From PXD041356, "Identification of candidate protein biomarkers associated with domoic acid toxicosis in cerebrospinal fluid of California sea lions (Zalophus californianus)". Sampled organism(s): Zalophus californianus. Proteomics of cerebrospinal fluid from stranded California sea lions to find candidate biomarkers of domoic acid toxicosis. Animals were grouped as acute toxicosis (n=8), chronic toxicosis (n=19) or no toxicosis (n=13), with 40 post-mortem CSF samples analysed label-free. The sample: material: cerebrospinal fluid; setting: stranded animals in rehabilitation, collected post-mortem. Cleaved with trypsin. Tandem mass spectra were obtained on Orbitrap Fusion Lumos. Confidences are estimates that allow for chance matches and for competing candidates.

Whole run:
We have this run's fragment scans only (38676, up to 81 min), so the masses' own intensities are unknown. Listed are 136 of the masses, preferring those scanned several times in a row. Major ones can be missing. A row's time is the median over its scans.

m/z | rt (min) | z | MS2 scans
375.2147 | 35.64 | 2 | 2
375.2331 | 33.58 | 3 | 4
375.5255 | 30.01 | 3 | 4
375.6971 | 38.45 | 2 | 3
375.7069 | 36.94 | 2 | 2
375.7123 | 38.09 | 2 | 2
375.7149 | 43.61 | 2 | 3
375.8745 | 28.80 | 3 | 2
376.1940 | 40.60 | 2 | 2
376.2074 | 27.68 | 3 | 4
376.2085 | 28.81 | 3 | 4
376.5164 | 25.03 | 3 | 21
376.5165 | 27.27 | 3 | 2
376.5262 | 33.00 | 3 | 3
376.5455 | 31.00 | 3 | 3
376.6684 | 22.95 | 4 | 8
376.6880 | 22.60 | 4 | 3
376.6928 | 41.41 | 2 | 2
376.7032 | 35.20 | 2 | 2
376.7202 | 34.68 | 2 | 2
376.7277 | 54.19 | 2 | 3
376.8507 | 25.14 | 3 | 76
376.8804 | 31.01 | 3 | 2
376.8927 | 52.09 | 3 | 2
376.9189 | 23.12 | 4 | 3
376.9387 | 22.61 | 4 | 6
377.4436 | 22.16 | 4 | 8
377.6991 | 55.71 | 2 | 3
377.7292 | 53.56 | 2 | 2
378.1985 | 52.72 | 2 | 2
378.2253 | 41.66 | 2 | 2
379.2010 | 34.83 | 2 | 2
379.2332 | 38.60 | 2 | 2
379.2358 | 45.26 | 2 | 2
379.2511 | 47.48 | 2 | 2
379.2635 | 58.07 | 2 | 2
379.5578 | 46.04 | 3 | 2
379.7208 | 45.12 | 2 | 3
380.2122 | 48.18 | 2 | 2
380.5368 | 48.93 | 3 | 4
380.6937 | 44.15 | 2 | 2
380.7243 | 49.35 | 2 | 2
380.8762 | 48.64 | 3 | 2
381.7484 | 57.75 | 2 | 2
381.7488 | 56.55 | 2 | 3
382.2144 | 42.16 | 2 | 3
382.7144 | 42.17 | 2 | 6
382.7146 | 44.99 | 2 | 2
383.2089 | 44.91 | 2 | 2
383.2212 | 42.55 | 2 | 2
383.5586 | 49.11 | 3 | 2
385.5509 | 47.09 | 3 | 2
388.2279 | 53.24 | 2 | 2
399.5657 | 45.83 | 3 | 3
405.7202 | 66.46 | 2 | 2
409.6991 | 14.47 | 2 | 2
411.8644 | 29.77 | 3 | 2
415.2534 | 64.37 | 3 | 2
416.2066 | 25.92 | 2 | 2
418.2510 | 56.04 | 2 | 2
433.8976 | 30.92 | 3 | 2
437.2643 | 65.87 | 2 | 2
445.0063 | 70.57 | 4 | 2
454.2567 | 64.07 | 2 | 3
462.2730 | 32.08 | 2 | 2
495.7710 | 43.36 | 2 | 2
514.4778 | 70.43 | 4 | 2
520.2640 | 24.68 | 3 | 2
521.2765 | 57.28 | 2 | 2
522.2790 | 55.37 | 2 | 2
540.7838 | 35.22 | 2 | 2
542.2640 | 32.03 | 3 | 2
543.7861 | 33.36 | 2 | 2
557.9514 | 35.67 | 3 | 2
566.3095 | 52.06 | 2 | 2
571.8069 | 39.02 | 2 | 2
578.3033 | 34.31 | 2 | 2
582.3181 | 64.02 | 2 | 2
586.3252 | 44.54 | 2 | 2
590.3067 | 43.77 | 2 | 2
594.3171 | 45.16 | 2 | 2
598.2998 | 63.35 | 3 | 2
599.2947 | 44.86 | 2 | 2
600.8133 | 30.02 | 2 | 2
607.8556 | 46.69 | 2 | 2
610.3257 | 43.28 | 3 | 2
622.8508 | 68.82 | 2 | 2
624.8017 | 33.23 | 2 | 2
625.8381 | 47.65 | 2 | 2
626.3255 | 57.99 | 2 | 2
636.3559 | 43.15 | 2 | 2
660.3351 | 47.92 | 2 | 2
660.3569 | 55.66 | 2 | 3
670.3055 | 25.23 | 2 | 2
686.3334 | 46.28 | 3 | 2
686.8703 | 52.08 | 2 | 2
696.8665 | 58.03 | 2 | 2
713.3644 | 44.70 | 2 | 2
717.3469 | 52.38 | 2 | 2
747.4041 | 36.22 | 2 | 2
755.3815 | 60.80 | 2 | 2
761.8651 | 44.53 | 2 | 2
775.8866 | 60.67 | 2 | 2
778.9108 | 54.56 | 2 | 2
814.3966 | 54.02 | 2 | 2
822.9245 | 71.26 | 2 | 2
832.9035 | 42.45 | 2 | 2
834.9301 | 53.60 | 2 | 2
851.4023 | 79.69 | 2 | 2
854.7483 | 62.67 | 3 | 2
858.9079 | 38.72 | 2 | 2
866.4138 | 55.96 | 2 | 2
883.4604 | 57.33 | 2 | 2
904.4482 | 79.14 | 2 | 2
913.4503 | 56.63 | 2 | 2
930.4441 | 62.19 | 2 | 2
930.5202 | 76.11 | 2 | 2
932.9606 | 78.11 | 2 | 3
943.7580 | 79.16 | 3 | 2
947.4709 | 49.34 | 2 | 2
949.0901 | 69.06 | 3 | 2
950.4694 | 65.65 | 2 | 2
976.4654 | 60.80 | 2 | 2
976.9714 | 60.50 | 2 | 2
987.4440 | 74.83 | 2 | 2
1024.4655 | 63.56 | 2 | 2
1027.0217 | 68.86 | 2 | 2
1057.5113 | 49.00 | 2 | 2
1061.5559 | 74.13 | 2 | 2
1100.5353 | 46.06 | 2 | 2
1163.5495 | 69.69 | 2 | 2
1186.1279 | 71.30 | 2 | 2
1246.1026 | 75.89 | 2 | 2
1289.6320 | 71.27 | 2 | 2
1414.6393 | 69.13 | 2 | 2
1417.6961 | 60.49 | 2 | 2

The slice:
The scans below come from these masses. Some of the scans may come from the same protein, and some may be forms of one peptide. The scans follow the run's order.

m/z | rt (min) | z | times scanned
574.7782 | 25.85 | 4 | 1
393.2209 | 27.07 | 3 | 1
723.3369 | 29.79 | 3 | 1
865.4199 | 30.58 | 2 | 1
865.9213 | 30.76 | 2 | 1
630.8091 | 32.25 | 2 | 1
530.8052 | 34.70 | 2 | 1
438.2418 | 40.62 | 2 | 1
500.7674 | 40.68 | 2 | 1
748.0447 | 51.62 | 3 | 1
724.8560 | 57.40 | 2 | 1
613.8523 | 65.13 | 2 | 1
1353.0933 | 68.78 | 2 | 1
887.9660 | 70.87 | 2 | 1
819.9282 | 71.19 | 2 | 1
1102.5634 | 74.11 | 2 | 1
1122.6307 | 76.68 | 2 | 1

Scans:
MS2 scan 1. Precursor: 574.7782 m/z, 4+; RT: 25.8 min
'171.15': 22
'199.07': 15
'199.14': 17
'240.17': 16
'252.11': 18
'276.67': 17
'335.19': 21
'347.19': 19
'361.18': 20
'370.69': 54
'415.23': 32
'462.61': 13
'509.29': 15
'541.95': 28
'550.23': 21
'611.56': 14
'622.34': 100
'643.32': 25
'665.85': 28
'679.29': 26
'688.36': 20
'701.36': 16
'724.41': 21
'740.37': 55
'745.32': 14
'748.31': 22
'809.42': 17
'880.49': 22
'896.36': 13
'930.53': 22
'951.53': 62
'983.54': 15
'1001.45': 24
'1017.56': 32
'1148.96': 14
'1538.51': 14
Rank 1: NHPGGSESEASPESGSGGGGVALKK
ID confidence: 90%
Source protein: Large neutral amino acids transporter small subunit 2 (SLC7A8, A0A6J2B3Z8)
Annotated peaks: 930.53: y(11)+; 1017.56: y(12)+; 509.29: y(12)++; 622.34: y(14)++; 415.23: y(14)+++; 665.85: y(15)++; 701.36: y(16)++; 809.42: y(18)++; 252.11: b(2)+; 550.23: b(6)+; 679.29: b(7)+; 748.31: b(8)-H2O+

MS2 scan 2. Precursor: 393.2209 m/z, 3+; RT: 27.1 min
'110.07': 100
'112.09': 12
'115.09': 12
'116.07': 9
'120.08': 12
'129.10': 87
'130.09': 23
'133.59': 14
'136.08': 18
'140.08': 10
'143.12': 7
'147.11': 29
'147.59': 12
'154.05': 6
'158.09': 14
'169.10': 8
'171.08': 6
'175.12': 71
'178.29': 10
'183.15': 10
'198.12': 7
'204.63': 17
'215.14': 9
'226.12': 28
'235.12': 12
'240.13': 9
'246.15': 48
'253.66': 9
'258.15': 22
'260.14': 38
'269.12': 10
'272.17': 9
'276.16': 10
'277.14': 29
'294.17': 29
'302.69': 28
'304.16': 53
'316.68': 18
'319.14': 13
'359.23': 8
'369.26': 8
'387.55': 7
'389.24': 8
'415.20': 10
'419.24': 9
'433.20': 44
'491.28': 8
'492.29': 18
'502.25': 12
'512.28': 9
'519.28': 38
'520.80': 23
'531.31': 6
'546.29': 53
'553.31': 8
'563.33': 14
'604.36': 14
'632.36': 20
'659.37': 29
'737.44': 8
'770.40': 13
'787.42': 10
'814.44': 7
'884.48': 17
Rank 1: HRPQLLEER
ID confidence: 99%
Source protein: Glutamine--tRNA ligase (QARS1, A0A6J2CE04)
Annotated peaks: 175.12: y(1)+; 304.16: y(2)+; 433.20: y(3)+; 546.29: y(4)+; 659.37: y(5)+; 884.48: y(7)+; 520.80: y(8)++; 294.17: b(2)+; 147.59: b(2)++; 519.28: b(4)+; 260.14: b(4)++; 632.36: b(5)+; 316.68: b(5)++; 158.09: y(1)-NH3+; 415.20: y(3)-H2O+; 770.40: y(6)-NH3+; 512.28: y(8)-NH3++; 276.16: b(2)-H2O+; 277.14: b(2)-NH3+; 502.25: b(4)-NH3+; 491.28: a(4)+; 604.36: a(5)+; 198.12: internal PQ-CO; 226.12: internal PQ; 110.07: immonium H; 112.09: immonium R-NH3

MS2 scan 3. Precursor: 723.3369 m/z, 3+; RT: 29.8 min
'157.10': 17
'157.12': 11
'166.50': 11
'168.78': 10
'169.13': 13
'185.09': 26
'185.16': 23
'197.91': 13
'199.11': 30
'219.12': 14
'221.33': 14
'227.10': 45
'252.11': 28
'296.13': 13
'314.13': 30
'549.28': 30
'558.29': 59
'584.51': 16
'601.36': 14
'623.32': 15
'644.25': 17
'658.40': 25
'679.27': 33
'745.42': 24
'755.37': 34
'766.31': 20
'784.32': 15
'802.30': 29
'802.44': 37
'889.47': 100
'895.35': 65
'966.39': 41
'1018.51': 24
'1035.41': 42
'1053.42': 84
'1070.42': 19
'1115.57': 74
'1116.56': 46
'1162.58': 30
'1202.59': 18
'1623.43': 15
Relative to scan 1, the neutral mass is about 128.09 Da lighter. Recurring here: scan 1's b(2)+ and b(7)+. Shifted by that mass, divided by the ion's charge: that scan's y(11)+ to 802.44 (y(10)+ here), y(12)+ to 889.47 (y(11)+ here), y(14)++ to 558.29 (y(13)++ here).
Rank 1: NHPGGSESEASPESGSGGGGVALK
ID confidence: 99%
Source protein: Large neutral amino acids transporter small subunit 2 (SLC7A8, A0A6J2B3Z8)
Annotated peaks: 601.36: y(7)+; 658.40: y(8)+; 745.42: y(9)+; 802.44: y(10)+; 889.47: y(11)+; 1018.51: y(12)+; 1115.57: y(13)+; 558.29: y(13)++; 1202.59: y(14)+; 252.11: b(2)+; 679.27: b(7)+; 766.31: b(8)+; 895.35: b(9)+; 966.39: b(10)+; 1053.42: b(11)+; 784.32: b(17)++; 549.28: y(13)-H2O++; 1035.41: b(11)-H2O+; 157.10: internal GV; 185.09: internal SP; 199.11: internal PE-CO; 227.10: internal PE; 314.13: internal SPE

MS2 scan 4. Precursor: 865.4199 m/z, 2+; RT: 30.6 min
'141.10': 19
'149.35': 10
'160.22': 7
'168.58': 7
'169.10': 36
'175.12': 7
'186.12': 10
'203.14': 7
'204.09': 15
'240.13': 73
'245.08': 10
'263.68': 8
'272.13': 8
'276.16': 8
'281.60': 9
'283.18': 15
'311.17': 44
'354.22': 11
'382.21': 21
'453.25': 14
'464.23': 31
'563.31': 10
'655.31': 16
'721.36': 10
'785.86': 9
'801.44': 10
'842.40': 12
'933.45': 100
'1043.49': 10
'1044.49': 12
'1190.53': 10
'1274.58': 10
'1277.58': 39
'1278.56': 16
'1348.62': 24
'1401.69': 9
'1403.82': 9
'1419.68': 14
Rank 1: AAPAAASEQPDSAVSTEK
ID confidence: 95%
Source protein: Partner of Y14 and mago (PYM1, A0A6J2D445)
Annotated peaks: 276.16: y(2)+; 464.23: y(4)+; 563.31: y(5)+; 933.45: y(9)+; 1190.53: y(11)+; 1277.58: y(12)+; 1348.62: y(13)+; 1419.68: y(14)+; 240.13: b(3)+; 311.17: b(4)+; 382.21: b(5)+; 453.25: b(6)+; 1043.49: y(10)-H2O+; 1044.49: y(10)-NH3+; 785.86: y(16)-NH3++; 283.18: a(4)+; 141.10: internal AP-CO; 169.10: internal AP

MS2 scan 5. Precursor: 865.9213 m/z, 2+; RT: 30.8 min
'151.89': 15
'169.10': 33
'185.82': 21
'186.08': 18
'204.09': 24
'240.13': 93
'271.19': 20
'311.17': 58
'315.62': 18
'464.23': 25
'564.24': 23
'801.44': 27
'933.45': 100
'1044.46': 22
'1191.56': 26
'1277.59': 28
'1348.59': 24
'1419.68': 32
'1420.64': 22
Rank 1: AAPAAASEQPDSAVSTEK via the M+1 peak
ID confidence: 85%
Lower-ranked matches: something else 15%
Source protein: Partner of Y14 and mago (PYM1, A0A6J2D445)
Annotated peaks: 464.23: y(4)+; 933.45: y(9)+; 1277.59: y(12)+; 240.13: b(3)+; 311.17: b(4)+; 169.10: internal AP

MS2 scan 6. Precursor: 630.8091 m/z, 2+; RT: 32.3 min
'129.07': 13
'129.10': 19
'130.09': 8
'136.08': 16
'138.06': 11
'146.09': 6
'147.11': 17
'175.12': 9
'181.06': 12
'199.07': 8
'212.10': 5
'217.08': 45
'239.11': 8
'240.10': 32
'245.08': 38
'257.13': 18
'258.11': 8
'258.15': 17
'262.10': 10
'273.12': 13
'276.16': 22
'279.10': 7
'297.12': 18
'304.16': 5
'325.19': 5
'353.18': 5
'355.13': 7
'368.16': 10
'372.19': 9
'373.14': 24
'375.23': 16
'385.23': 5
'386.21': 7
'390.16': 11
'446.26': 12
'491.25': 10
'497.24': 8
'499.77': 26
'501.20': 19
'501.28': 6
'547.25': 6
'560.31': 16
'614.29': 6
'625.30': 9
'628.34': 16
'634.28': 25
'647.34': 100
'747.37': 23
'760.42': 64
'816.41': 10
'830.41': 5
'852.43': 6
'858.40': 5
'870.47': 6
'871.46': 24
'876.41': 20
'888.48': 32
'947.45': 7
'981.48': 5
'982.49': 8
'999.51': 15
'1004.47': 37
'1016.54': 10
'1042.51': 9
Rank 1: DEQQISNAVEK
ID confidence: 99%
Source protein: Hydroxysteroid dehydrogenase-like protein 2 (HSDL2, A0A6J2EX37)
Annotated peaks: 147.11: y(1)+; 276.16: y(2)+; 375.23: y(3)+; 446.26: y(4)+; 560.31: y(5)+; 647.34: y(6)+; 760.42: y(7)+; 888.48: y(8)+; 1016.54: y(9)+; 245.08: b(2)+; 373.14: b(3)+; 501.20: b(4)+; 614.29: b(5)+; 129.10: y(1)-H2O+; 130.09: y(1)-NH3+; 258.15: y(2)-H2O+; 870.47: y(8)-H2O+; 871.46: y(8)-NH3+; 999.51: y(9)-NH3+; 499.77: y(9)-H2O++; 355.13: b(3)-H2O+; 217.08: a(2)+; 240.10: internal EQ-H2O; 257.13: internal QQ; 258.11: internal EQ; 273.12: internal SNA; 372.19: internal SNAV; 386.21: internal ISNA

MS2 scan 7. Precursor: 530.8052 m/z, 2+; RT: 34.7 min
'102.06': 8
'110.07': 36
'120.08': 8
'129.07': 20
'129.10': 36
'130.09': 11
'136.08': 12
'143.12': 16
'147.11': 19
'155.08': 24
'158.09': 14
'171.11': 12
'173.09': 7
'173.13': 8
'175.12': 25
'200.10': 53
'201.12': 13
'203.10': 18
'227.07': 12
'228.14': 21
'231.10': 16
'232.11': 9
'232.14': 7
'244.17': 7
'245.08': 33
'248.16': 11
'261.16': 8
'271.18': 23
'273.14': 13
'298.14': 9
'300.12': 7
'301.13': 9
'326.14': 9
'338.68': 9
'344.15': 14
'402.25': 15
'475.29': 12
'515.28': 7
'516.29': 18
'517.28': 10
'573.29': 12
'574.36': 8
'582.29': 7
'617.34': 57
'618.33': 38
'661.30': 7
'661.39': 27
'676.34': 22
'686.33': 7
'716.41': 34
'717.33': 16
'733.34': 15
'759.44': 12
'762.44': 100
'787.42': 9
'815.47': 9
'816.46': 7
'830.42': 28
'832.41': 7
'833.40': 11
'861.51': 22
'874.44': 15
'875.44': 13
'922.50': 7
Rank 1: AGAVTSVNLTK
ID confidence: 99%
Source protein: N-acyl-aliphatic-L-amino acid amidohydrolase (LOC113917280, A0A6J2CDR7)
Annotated peaks: 147.11: y(1)+; 248.16: y(2)+; 475.29: y(4)+; 574.36: y(5)+; 661.39: y(6)+; 762.44: y(7)+; 861.51: y(8)+; 129.07: b(2)+; 200.10: b(3)+; 129.10: y(1)-H2O+; 130.09: y(1)-NH3+; 228.14: internal GAV

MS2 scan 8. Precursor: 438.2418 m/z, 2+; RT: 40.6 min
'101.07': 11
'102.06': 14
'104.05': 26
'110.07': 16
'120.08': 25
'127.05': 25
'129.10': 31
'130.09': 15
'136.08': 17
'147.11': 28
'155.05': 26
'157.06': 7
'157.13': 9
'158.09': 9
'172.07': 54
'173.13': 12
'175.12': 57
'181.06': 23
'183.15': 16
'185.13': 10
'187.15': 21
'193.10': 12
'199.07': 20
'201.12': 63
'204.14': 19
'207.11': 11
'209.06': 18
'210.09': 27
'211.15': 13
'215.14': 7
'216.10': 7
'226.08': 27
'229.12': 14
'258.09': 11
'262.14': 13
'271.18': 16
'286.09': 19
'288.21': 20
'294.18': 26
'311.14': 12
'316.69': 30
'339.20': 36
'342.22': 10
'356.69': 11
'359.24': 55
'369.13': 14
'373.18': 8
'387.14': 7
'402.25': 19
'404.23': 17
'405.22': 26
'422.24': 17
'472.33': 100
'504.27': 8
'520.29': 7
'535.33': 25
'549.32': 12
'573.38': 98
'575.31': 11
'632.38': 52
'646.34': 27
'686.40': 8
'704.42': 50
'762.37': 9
Rank 1: GNMTLAIR
ID confidence: 99%
Source protein: Hydroxysteroid dehydrogenase-like protein 2 (HSDL2, A0A6J2EX37)
Annotated peaks: 175.12: y(1)+; 288.21: y(2)+; 359.24: y(3)+; 472.33: y(4)+; 573.38: y(5)+; 704.42: y(6)+; 172.07: b(2)+; 158.09: y(1)-NH3+; 271.18: y(2)-NH3+; 342.22: y(3)-NH3+; 686.40: y(6)-H2O+; 155.05: b(2)-NH3+; 286.09: b(3)-NH3+; 387.14: b(4)-NH3+; 104.05: immonium M

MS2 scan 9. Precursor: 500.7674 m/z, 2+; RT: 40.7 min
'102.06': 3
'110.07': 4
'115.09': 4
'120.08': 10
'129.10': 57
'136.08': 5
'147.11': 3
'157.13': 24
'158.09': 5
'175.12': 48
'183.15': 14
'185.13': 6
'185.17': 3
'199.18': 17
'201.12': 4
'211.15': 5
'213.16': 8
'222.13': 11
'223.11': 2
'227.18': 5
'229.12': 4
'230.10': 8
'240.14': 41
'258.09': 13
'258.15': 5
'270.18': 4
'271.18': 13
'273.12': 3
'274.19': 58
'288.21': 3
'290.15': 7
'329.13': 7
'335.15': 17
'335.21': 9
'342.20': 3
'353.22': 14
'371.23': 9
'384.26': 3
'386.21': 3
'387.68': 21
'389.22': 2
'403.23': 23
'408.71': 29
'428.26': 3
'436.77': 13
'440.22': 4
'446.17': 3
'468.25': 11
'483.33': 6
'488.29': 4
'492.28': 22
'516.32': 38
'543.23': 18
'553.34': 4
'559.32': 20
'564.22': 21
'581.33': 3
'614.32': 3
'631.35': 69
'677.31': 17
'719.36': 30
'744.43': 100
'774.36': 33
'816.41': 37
Rank 1: ALPC(cam)AVDVR
ID confidence: 99%
Source protein: Hydroxysteroid dehydrogenase-like protein 2 (HSDL2, A0A6J2EX37)
Annotated peaks: 175.12: y(1)+; 274.19: y(2)+; 389.22: y(3)+; 488.29: y(4)+; 559.32: y(5)+; 719.36: y(6)+; 816.41: y(7)+; 408.71: y(7)++; 185.13: b(2)+; 158.09: y(1)-NH3+; 157.13: a(2)+; 329.13: internal PC(cam)A; 446.17: internal C(cam)AVD; 543.23: internal PC(cam)AVD

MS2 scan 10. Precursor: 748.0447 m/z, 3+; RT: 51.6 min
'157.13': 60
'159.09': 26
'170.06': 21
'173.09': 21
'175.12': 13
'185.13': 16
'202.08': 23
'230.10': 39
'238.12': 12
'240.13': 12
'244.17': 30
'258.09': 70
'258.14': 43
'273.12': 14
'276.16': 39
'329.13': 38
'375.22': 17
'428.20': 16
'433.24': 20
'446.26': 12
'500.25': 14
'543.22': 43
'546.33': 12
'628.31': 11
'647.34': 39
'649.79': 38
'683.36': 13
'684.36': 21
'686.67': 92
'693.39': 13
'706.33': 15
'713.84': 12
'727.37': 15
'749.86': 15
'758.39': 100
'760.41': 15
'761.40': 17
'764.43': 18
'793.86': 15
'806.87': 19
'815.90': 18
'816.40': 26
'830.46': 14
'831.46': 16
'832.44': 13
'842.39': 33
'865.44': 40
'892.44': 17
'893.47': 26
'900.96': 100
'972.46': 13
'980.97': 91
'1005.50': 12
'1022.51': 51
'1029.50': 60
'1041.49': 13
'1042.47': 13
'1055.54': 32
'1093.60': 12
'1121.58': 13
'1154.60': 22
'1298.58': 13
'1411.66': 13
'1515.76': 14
Relative to scan 6, this peptide measures about 981.51 Da heavier. Recurring here: that scan's y(2)+, y(3)+, y(4)+, y(6)+ and y(7)+.
Rank 1: ALPC(cam)AVDVRDEQQISNAVEK
ID confidence: 99%
Source protein: Hydroxysteroid dehydrogenase-like protein 2 (HSDL2, A0A6J2EX37)
Annotated peaks: 276.16: y(2)+; 375.22: y(3)+; 446.26: y(4)+; 647.34: y(6)+; 760.41: y(7)+; 1515.76: y(13)+; 758.39: y(13)++; 815.90: y(14)++; 865.44: y(15)++; 900.96: y(16)++; 980.97: y(17)++; 1029.50: y(18)++; 686.67: y(18)+++; 185.13: b(2)+; 258.14: y(2)-H2O+; 892.44: y(16)-NH3++; 972.46: y(17)-NH3++; 157.13: a(2)+; 273.12: internal SNA; 329.13: internal PC(cam)A; 500.25: internal VRDE; 543.22: internal PC(cam)AVD; 816.40: y(14)++ isotope
Likely co-fragmented peptide: TASNVEEAFINTAK/2 at m/z 747.88, with 173.09: b(2)+; 433.24: y(4)+; 546.33: y(5)+; 693.39: y(6)+; 764.43: y(7)+; 893.47: y(8)+; 1022.51: y(9)+; 1121.58: y(10)+

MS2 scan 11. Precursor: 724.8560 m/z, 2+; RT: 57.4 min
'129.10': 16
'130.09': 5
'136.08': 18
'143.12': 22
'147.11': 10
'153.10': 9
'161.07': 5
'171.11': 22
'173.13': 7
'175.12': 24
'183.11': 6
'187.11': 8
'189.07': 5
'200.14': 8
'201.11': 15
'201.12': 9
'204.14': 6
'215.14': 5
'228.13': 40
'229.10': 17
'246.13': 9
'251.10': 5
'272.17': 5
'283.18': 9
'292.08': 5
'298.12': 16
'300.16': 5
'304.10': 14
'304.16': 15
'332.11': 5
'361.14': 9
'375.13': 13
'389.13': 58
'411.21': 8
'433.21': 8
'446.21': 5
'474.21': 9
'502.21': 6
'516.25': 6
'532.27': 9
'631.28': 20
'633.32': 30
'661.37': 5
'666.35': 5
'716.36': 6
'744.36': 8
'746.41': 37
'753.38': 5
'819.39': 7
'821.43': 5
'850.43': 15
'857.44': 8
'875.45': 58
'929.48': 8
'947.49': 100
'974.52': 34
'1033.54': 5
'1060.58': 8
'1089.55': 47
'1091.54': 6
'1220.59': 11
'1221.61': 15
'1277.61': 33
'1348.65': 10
Rank 1: unidentified
Some peaks fit a peptide that may have been co-isolated: VAGMDVELTVEER/2 at m/z 724.36, with 171.11: b(2)+; 175.12: y(1)+; 228.13: b(3)+; 304.16: y(2)+; 433.21: y(3)+; 532.27: y(4)+; 633.32: y(5)+; 746.41: y(6)+; 875.45: y(7)+; 974.52: y(8)+; 1089.55: y(9)+; 1277.61: y(11)+

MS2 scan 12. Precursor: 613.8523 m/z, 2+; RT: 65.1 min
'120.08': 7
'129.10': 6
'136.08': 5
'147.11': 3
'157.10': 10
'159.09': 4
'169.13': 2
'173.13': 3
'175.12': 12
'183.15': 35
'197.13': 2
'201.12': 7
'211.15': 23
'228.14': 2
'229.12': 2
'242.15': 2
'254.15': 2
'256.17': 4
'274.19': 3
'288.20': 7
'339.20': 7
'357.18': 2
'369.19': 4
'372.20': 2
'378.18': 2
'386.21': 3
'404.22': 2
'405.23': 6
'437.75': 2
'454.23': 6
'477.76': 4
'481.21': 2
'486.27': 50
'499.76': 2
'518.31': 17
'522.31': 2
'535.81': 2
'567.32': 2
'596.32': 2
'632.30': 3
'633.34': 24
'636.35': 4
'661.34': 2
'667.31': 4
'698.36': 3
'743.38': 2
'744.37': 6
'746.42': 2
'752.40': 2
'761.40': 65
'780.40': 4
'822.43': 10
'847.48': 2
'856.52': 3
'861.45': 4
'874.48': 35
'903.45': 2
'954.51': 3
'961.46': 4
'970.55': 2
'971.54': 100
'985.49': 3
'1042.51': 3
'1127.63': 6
Rank 1: VGVPLQDLMVR
ID confidence: 99%
Source protein: Aspartyl aminopeptidase (LOC113920297, A0A6P9F9S4)
Annotated peaks: 175.12: y(1)+; 274.19: y(2)+; 405.23: y(3)+; 518.31: y(4)+; 633.34: y(5)+; 761.40: y(6)+; 874.48: y(7)+; 437.75: y(7)++; 971.54: y(8)+; 486.27: y(8)++; 535.81: y(9)++; 1127.63: y(10)+; 157.10: b(2)+; 256.17: b(3)+; 744.37: y(6)-NH3+; 372.20: y(6)-H2O++; 954.51: y(8)-NH3+; 477.76: y(8)-NH3++; 129.10: a(2)+; 169.13: internal VP-CO; 183.15: internal PL-CO; 197.13: internal VP; 201.12: internal DL-CO; 211.15: internal PL; 229.12: internal DL; 242.15: internal LQ; 254.15: internal GVP; 339.20: internal PLQ; 357.18: internal LQD; 454.23: internal PLQD; 567.32: internal PLQDL; 698.36: internal PLQDLM
Likely co-fragmented peptide: GGAGYWNSLFR/2 at m/z 614.30, with 522.31: y(4)+; 636.35: y(5)+; 822.43: y(6)+; 985.49: y(7)+; 1042.51: y(8)+

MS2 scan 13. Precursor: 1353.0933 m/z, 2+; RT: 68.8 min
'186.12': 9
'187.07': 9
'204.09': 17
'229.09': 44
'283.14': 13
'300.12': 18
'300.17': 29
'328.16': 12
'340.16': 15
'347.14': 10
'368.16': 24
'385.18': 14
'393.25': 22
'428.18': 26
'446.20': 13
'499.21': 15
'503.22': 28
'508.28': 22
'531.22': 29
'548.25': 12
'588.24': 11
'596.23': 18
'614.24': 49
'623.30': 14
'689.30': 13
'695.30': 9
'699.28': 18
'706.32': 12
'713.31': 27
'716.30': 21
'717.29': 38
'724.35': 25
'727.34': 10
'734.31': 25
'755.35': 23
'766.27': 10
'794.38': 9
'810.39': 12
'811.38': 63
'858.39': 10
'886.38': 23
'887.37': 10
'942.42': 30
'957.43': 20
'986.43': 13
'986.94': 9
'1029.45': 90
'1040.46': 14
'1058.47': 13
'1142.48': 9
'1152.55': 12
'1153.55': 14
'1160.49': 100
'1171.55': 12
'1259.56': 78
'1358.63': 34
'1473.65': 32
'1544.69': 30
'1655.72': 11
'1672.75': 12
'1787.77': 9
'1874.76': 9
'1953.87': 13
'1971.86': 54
Rank 1: GGNVGYGEPSDQADVVMSMSTDDFVK
ID confidence: 99%
Source protein: Hydroxysteroid dehydrogenase-like protein 2 (HSDL2, A0A6J2EX37)
Annotated peaks: 393.25: y(3)+; 508.28: y(4)+; 623.30: y(5)+; 724.35: y(6)+; 811.38: y(7)+; 942.42: y(8)+; 1029.45: y(9)+; 1160.49: y(10)+; 1259.56: y(11)+; 1358.63: y(12)+; 1473.65: y(13)+; 1544.69: y(14)+; 1672.75: y(15)+; 1787.77: y(16)+; 1971.86: y(18)+; 986.43: y(18)++; 229.09: b(3)+; 328.16: b(4)+; 385.18: b(5)+; 548.25: b(6)+; 734.31: b(8)+; 1142.48: y(10)-H2O+; 1655.72: y(15)-NH3+; 1953.87: y(18)-H2O+; 368.16: b(5)-NH3+; 531.22: b(6)-NH3+; 588.24: b(7)-NH3+; 716.30: b(8)-H2O+; 717.29: b(8)-NH3+; 300.17: a(4)+; 706.32: a(8)+; 187.07: internal GE; 300.12: internal PSD; 428.18: internal PSDQ; 499.21: internal PSDQA; 614.24: internal PSDQAD

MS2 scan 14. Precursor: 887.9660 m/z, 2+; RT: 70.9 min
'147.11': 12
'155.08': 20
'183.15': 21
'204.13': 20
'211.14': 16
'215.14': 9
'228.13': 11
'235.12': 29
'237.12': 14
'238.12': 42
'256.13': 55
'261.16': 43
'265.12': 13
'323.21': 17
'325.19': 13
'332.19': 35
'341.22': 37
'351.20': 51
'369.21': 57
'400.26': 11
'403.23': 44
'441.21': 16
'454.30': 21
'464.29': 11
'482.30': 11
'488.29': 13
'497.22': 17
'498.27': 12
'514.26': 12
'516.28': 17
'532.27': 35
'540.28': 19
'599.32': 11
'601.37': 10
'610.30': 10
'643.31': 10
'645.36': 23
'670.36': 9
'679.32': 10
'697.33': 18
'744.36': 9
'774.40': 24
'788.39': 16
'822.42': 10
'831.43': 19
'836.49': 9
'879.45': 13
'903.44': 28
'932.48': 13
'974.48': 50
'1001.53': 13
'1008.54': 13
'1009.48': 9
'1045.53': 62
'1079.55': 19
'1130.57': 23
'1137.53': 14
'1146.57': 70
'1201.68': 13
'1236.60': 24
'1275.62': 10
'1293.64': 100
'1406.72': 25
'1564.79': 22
Rank 1: LPGTIFTAAEEIEAAGGK
ID confidence: 99%
Source protein: Hydroxysteroid dehydrogenase-like protein 2 (HSDL2, A0A6J2EX37)
Annotated peaks: 147.11: y(1)+; 204.13: y(2)+; 261.16: y(3)+; 332.19: y(4)+; 403.23: y(5)+; 532.27: y(6)+; 645.36: y(7)+; 774.40: y(8)+; 903.44: y(9)+; 974.48: y(10)+; 1045.53: y(11)+; 1146.57: y(12)+; 1293.64: y(13)+; 1406.72: y(14)+; 1564.79: y(16)+; 831.43: y(17)++; 211.14: b(2)+; 369.21: b(4)+; 482.30: b(5)+; 1001.53: b(10)+; 1130.57: b(11)+; 514.26: y(6)-H2O+; 1275.62: y(13)-H2O+; 822.42: y(17)-H2O++; 351.20: b(4)-H2O+; 464.29: b(5)-H2O+; 183.15: a(2)+; 341.22: a(4)+; 454.30: a(5)+; 879.45: precursor-NH3++; 155.08: internal PG; 215.14: internal TI; 238.12: internal PGT-H2O; 256.13: internal PGT; 516.28: internal PGTIF

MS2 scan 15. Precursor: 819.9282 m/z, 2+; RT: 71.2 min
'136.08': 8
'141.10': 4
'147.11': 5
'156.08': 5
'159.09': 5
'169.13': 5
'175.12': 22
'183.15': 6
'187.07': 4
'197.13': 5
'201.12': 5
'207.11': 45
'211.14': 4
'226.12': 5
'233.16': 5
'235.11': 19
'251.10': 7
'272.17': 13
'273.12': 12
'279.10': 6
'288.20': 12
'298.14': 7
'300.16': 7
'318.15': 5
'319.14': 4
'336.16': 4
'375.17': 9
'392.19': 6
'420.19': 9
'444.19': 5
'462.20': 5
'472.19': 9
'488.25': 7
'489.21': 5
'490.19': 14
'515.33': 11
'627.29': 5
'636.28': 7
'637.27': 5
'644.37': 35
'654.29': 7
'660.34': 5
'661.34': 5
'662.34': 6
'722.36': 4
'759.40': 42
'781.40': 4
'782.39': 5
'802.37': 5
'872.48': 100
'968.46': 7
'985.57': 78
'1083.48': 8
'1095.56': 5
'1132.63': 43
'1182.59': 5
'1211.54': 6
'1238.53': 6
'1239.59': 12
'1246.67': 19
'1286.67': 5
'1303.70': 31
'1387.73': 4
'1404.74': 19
Rank 1: SFTGNFIIDENILR
ID confidence: 99%
Source protein: Hydroxysteroid dehydrogenase-like protein 2 (HSDL2, A0A6J2EX37)
Annotated peaks: 175.12: y(1)+; 288.20: y(2)+; 515.33: y(4)+; 644.37: y(5)+; 759.40: y(6)+; 872.48: y(7)+; 985.57: y(8)+; 1132.63: y(9)+; 1246.67: y(10)+; 1303.70: y(11)+; 1404.74: y(12)+; 235.11: b(2)+; 336.16: b(3)+; 654.29: b(6)+; 1286.67: y(11)-NH3+; 1387.73: y(12)-NH3+; 318.15: b(3)-H2O+; 375.17: b(4)-H2O+; 489.21: b(5)-H2O+; 490.19: b(5)-NH3+; 636.28: b(6)-H2O+; 207.11: a(2)+; 273.12: internal TGN; 319.14: internal GNF; 420.19: internal FTGN

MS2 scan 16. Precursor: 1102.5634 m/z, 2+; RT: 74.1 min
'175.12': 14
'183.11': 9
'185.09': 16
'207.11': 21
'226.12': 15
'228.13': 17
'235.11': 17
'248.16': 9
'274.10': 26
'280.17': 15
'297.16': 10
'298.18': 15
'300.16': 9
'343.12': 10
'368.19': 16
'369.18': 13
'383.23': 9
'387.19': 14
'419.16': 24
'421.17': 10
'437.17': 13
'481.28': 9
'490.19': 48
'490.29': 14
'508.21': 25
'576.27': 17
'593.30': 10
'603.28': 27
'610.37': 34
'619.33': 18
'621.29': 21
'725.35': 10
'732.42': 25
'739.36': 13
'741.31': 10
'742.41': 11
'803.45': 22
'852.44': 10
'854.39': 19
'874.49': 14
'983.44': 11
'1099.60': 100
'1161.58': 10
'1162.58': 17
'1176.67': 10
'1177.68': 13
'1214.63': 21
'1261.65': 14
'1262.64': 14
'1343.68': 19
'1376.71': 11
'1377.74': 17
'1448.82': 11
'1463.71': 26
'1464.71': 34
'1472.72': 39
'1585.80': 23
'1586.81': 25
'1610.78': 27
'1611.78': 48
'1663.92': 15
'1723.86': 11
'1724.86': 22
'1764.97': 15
Rank 1: PSPSLLFSDVYQEMPPQLR
ID confidence: 70%
Lower-ranked matches: something else 30%
Source protein: 2-oxoisovalerate dehydrogenase subunit alpha (BCKDHA, A0A6J2EYD6), if the peptide is right
Annotated peaks: 175.12: y(1)+; 610.37: y(5)+; 1161.58: y(9)+; 185.09: b(2)+; 369.18: b(4)+; 742.41: b(7)+; 1463.71: b(13)+; 852.44: y(7)-H2O+; 1464.71: b(13)+ isotope

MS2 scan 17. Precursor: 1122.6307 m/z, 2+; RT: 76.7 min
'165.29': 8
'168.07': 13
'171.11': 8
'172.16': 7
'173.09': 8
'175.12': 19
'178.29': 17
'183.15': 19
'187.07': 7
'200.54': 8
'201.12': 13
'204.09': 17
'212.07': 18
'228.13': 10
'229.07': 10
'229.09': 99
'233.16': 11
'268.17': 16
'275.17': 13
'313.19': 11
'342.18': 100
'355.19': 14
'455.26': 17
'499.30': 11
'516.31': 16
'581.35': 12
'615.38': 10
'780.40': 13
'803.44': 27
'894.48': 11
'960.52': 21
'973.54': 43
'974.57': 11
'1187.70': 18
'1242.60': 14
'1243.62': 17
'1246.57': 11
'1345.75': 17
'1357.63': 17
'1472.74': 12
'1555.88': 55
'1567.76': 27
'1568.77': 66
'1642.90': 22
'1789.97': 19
Rank 1: NNIIFSPLGTTLGLGMVQLGAK
ID confidence: 99%
Source protein: Serpin I2 isoform X1 (SERPINI2, A0A6J2CFU5)
Annotated peaks: 275.17: y(3)+; 516.31: y(5)+; 615.38: y(6)+; 803.44: y(8)+; 973.54: y(10)+; 1187.70: y(12)+; 1345.75: y(14)+; 1555.88: y(16)+; 1642.90: y(17)+; 1789.97: y(18)+; 229.09: b(2)+; 342.18: b(3)+; 455.26: b(4)+; 201.12: y(2)-NH3+; 499.30: y(5)-NH3+; 212.07: b(2)-NH3+; 171.11: internal LG; 228.13: internal NI; 268.17: internal PLG; 355.19: internal SPLG

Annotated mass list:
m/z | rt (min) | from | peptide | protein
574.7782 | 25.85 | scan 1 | NHPGGSESEASPESGSGGGGVALKK | SLC7A8
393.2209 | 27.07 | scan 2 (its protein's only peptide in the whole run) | HRPQLLEER | QARS1 (rests on one peptide)
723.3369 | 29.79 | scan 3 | NHPGGSESEASPESGSGGGGVALK | SLC7A8
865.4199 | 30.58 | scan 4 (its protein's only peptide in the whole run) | AAPAAASEQPDSAVSTEK | PYM1 (rests on one peptide)
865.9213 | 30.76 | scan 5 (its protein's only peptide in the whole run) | AAPAAASEQPDSAVSTEK via the M+1 peak | PYM1 (rests on one peptide)
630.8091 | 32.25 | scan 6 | DEQQISNAVEK | HSDL2
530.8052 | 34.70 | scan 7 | AGAVTSVNLTK | N-acyl-aliphatic-L-amino acid amidohydrolase (A0A6J2CDR7)
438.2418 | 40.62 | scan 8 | GNMTLAIR | HSDL2
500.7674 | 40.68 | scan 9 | ALPC(cam)AVDVR | HSDL2
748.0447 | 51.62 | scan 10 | ALPC(cam)AVDVRDEQQISNAVEK | HSDL2
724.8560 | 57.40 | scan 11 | unassigned | -
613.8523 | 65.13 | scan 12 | VGVPLQDLMVR | Aspartyl aminopeptidase (A0A6P9F9S4)
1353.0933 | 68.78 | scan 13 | GGNVGYGEPSDQADVVMSMSTDDFVK | HSDL2
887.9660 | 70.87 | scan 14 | LPGTIFTAAEEIEAAGGK | HSDL2
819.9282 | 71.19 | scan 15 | SFTGNFIIDENILR | HSDL2
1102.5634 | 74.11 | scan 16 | PSPSLLFSDVYQEMPPQLR (uncertain) | BCKDHA, if the peptide is right
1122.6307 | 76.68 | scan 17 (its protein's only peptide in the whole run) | NNIIFSPLGTTLGLGMVQLGAK | SERPINI2 (rests on one peptide)

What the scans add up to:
- Scans 1 and 3: 2 peptides of Large neutral amino acids transporter small subunit 2 (SLC7A8, A0A6J2B3Z8). These scans cover residues 42-66 of its 562 residues.
- Scans 6, 8, 9, 10, 13, 14 and 15: 7 peptides of Hydroxysteroid dehydrogenase-like protein 2 (HSDL2, A0A6J2EX37). These scans cover residues 50-87, 237-250, 353-378 and 399-406 of its 418 residues.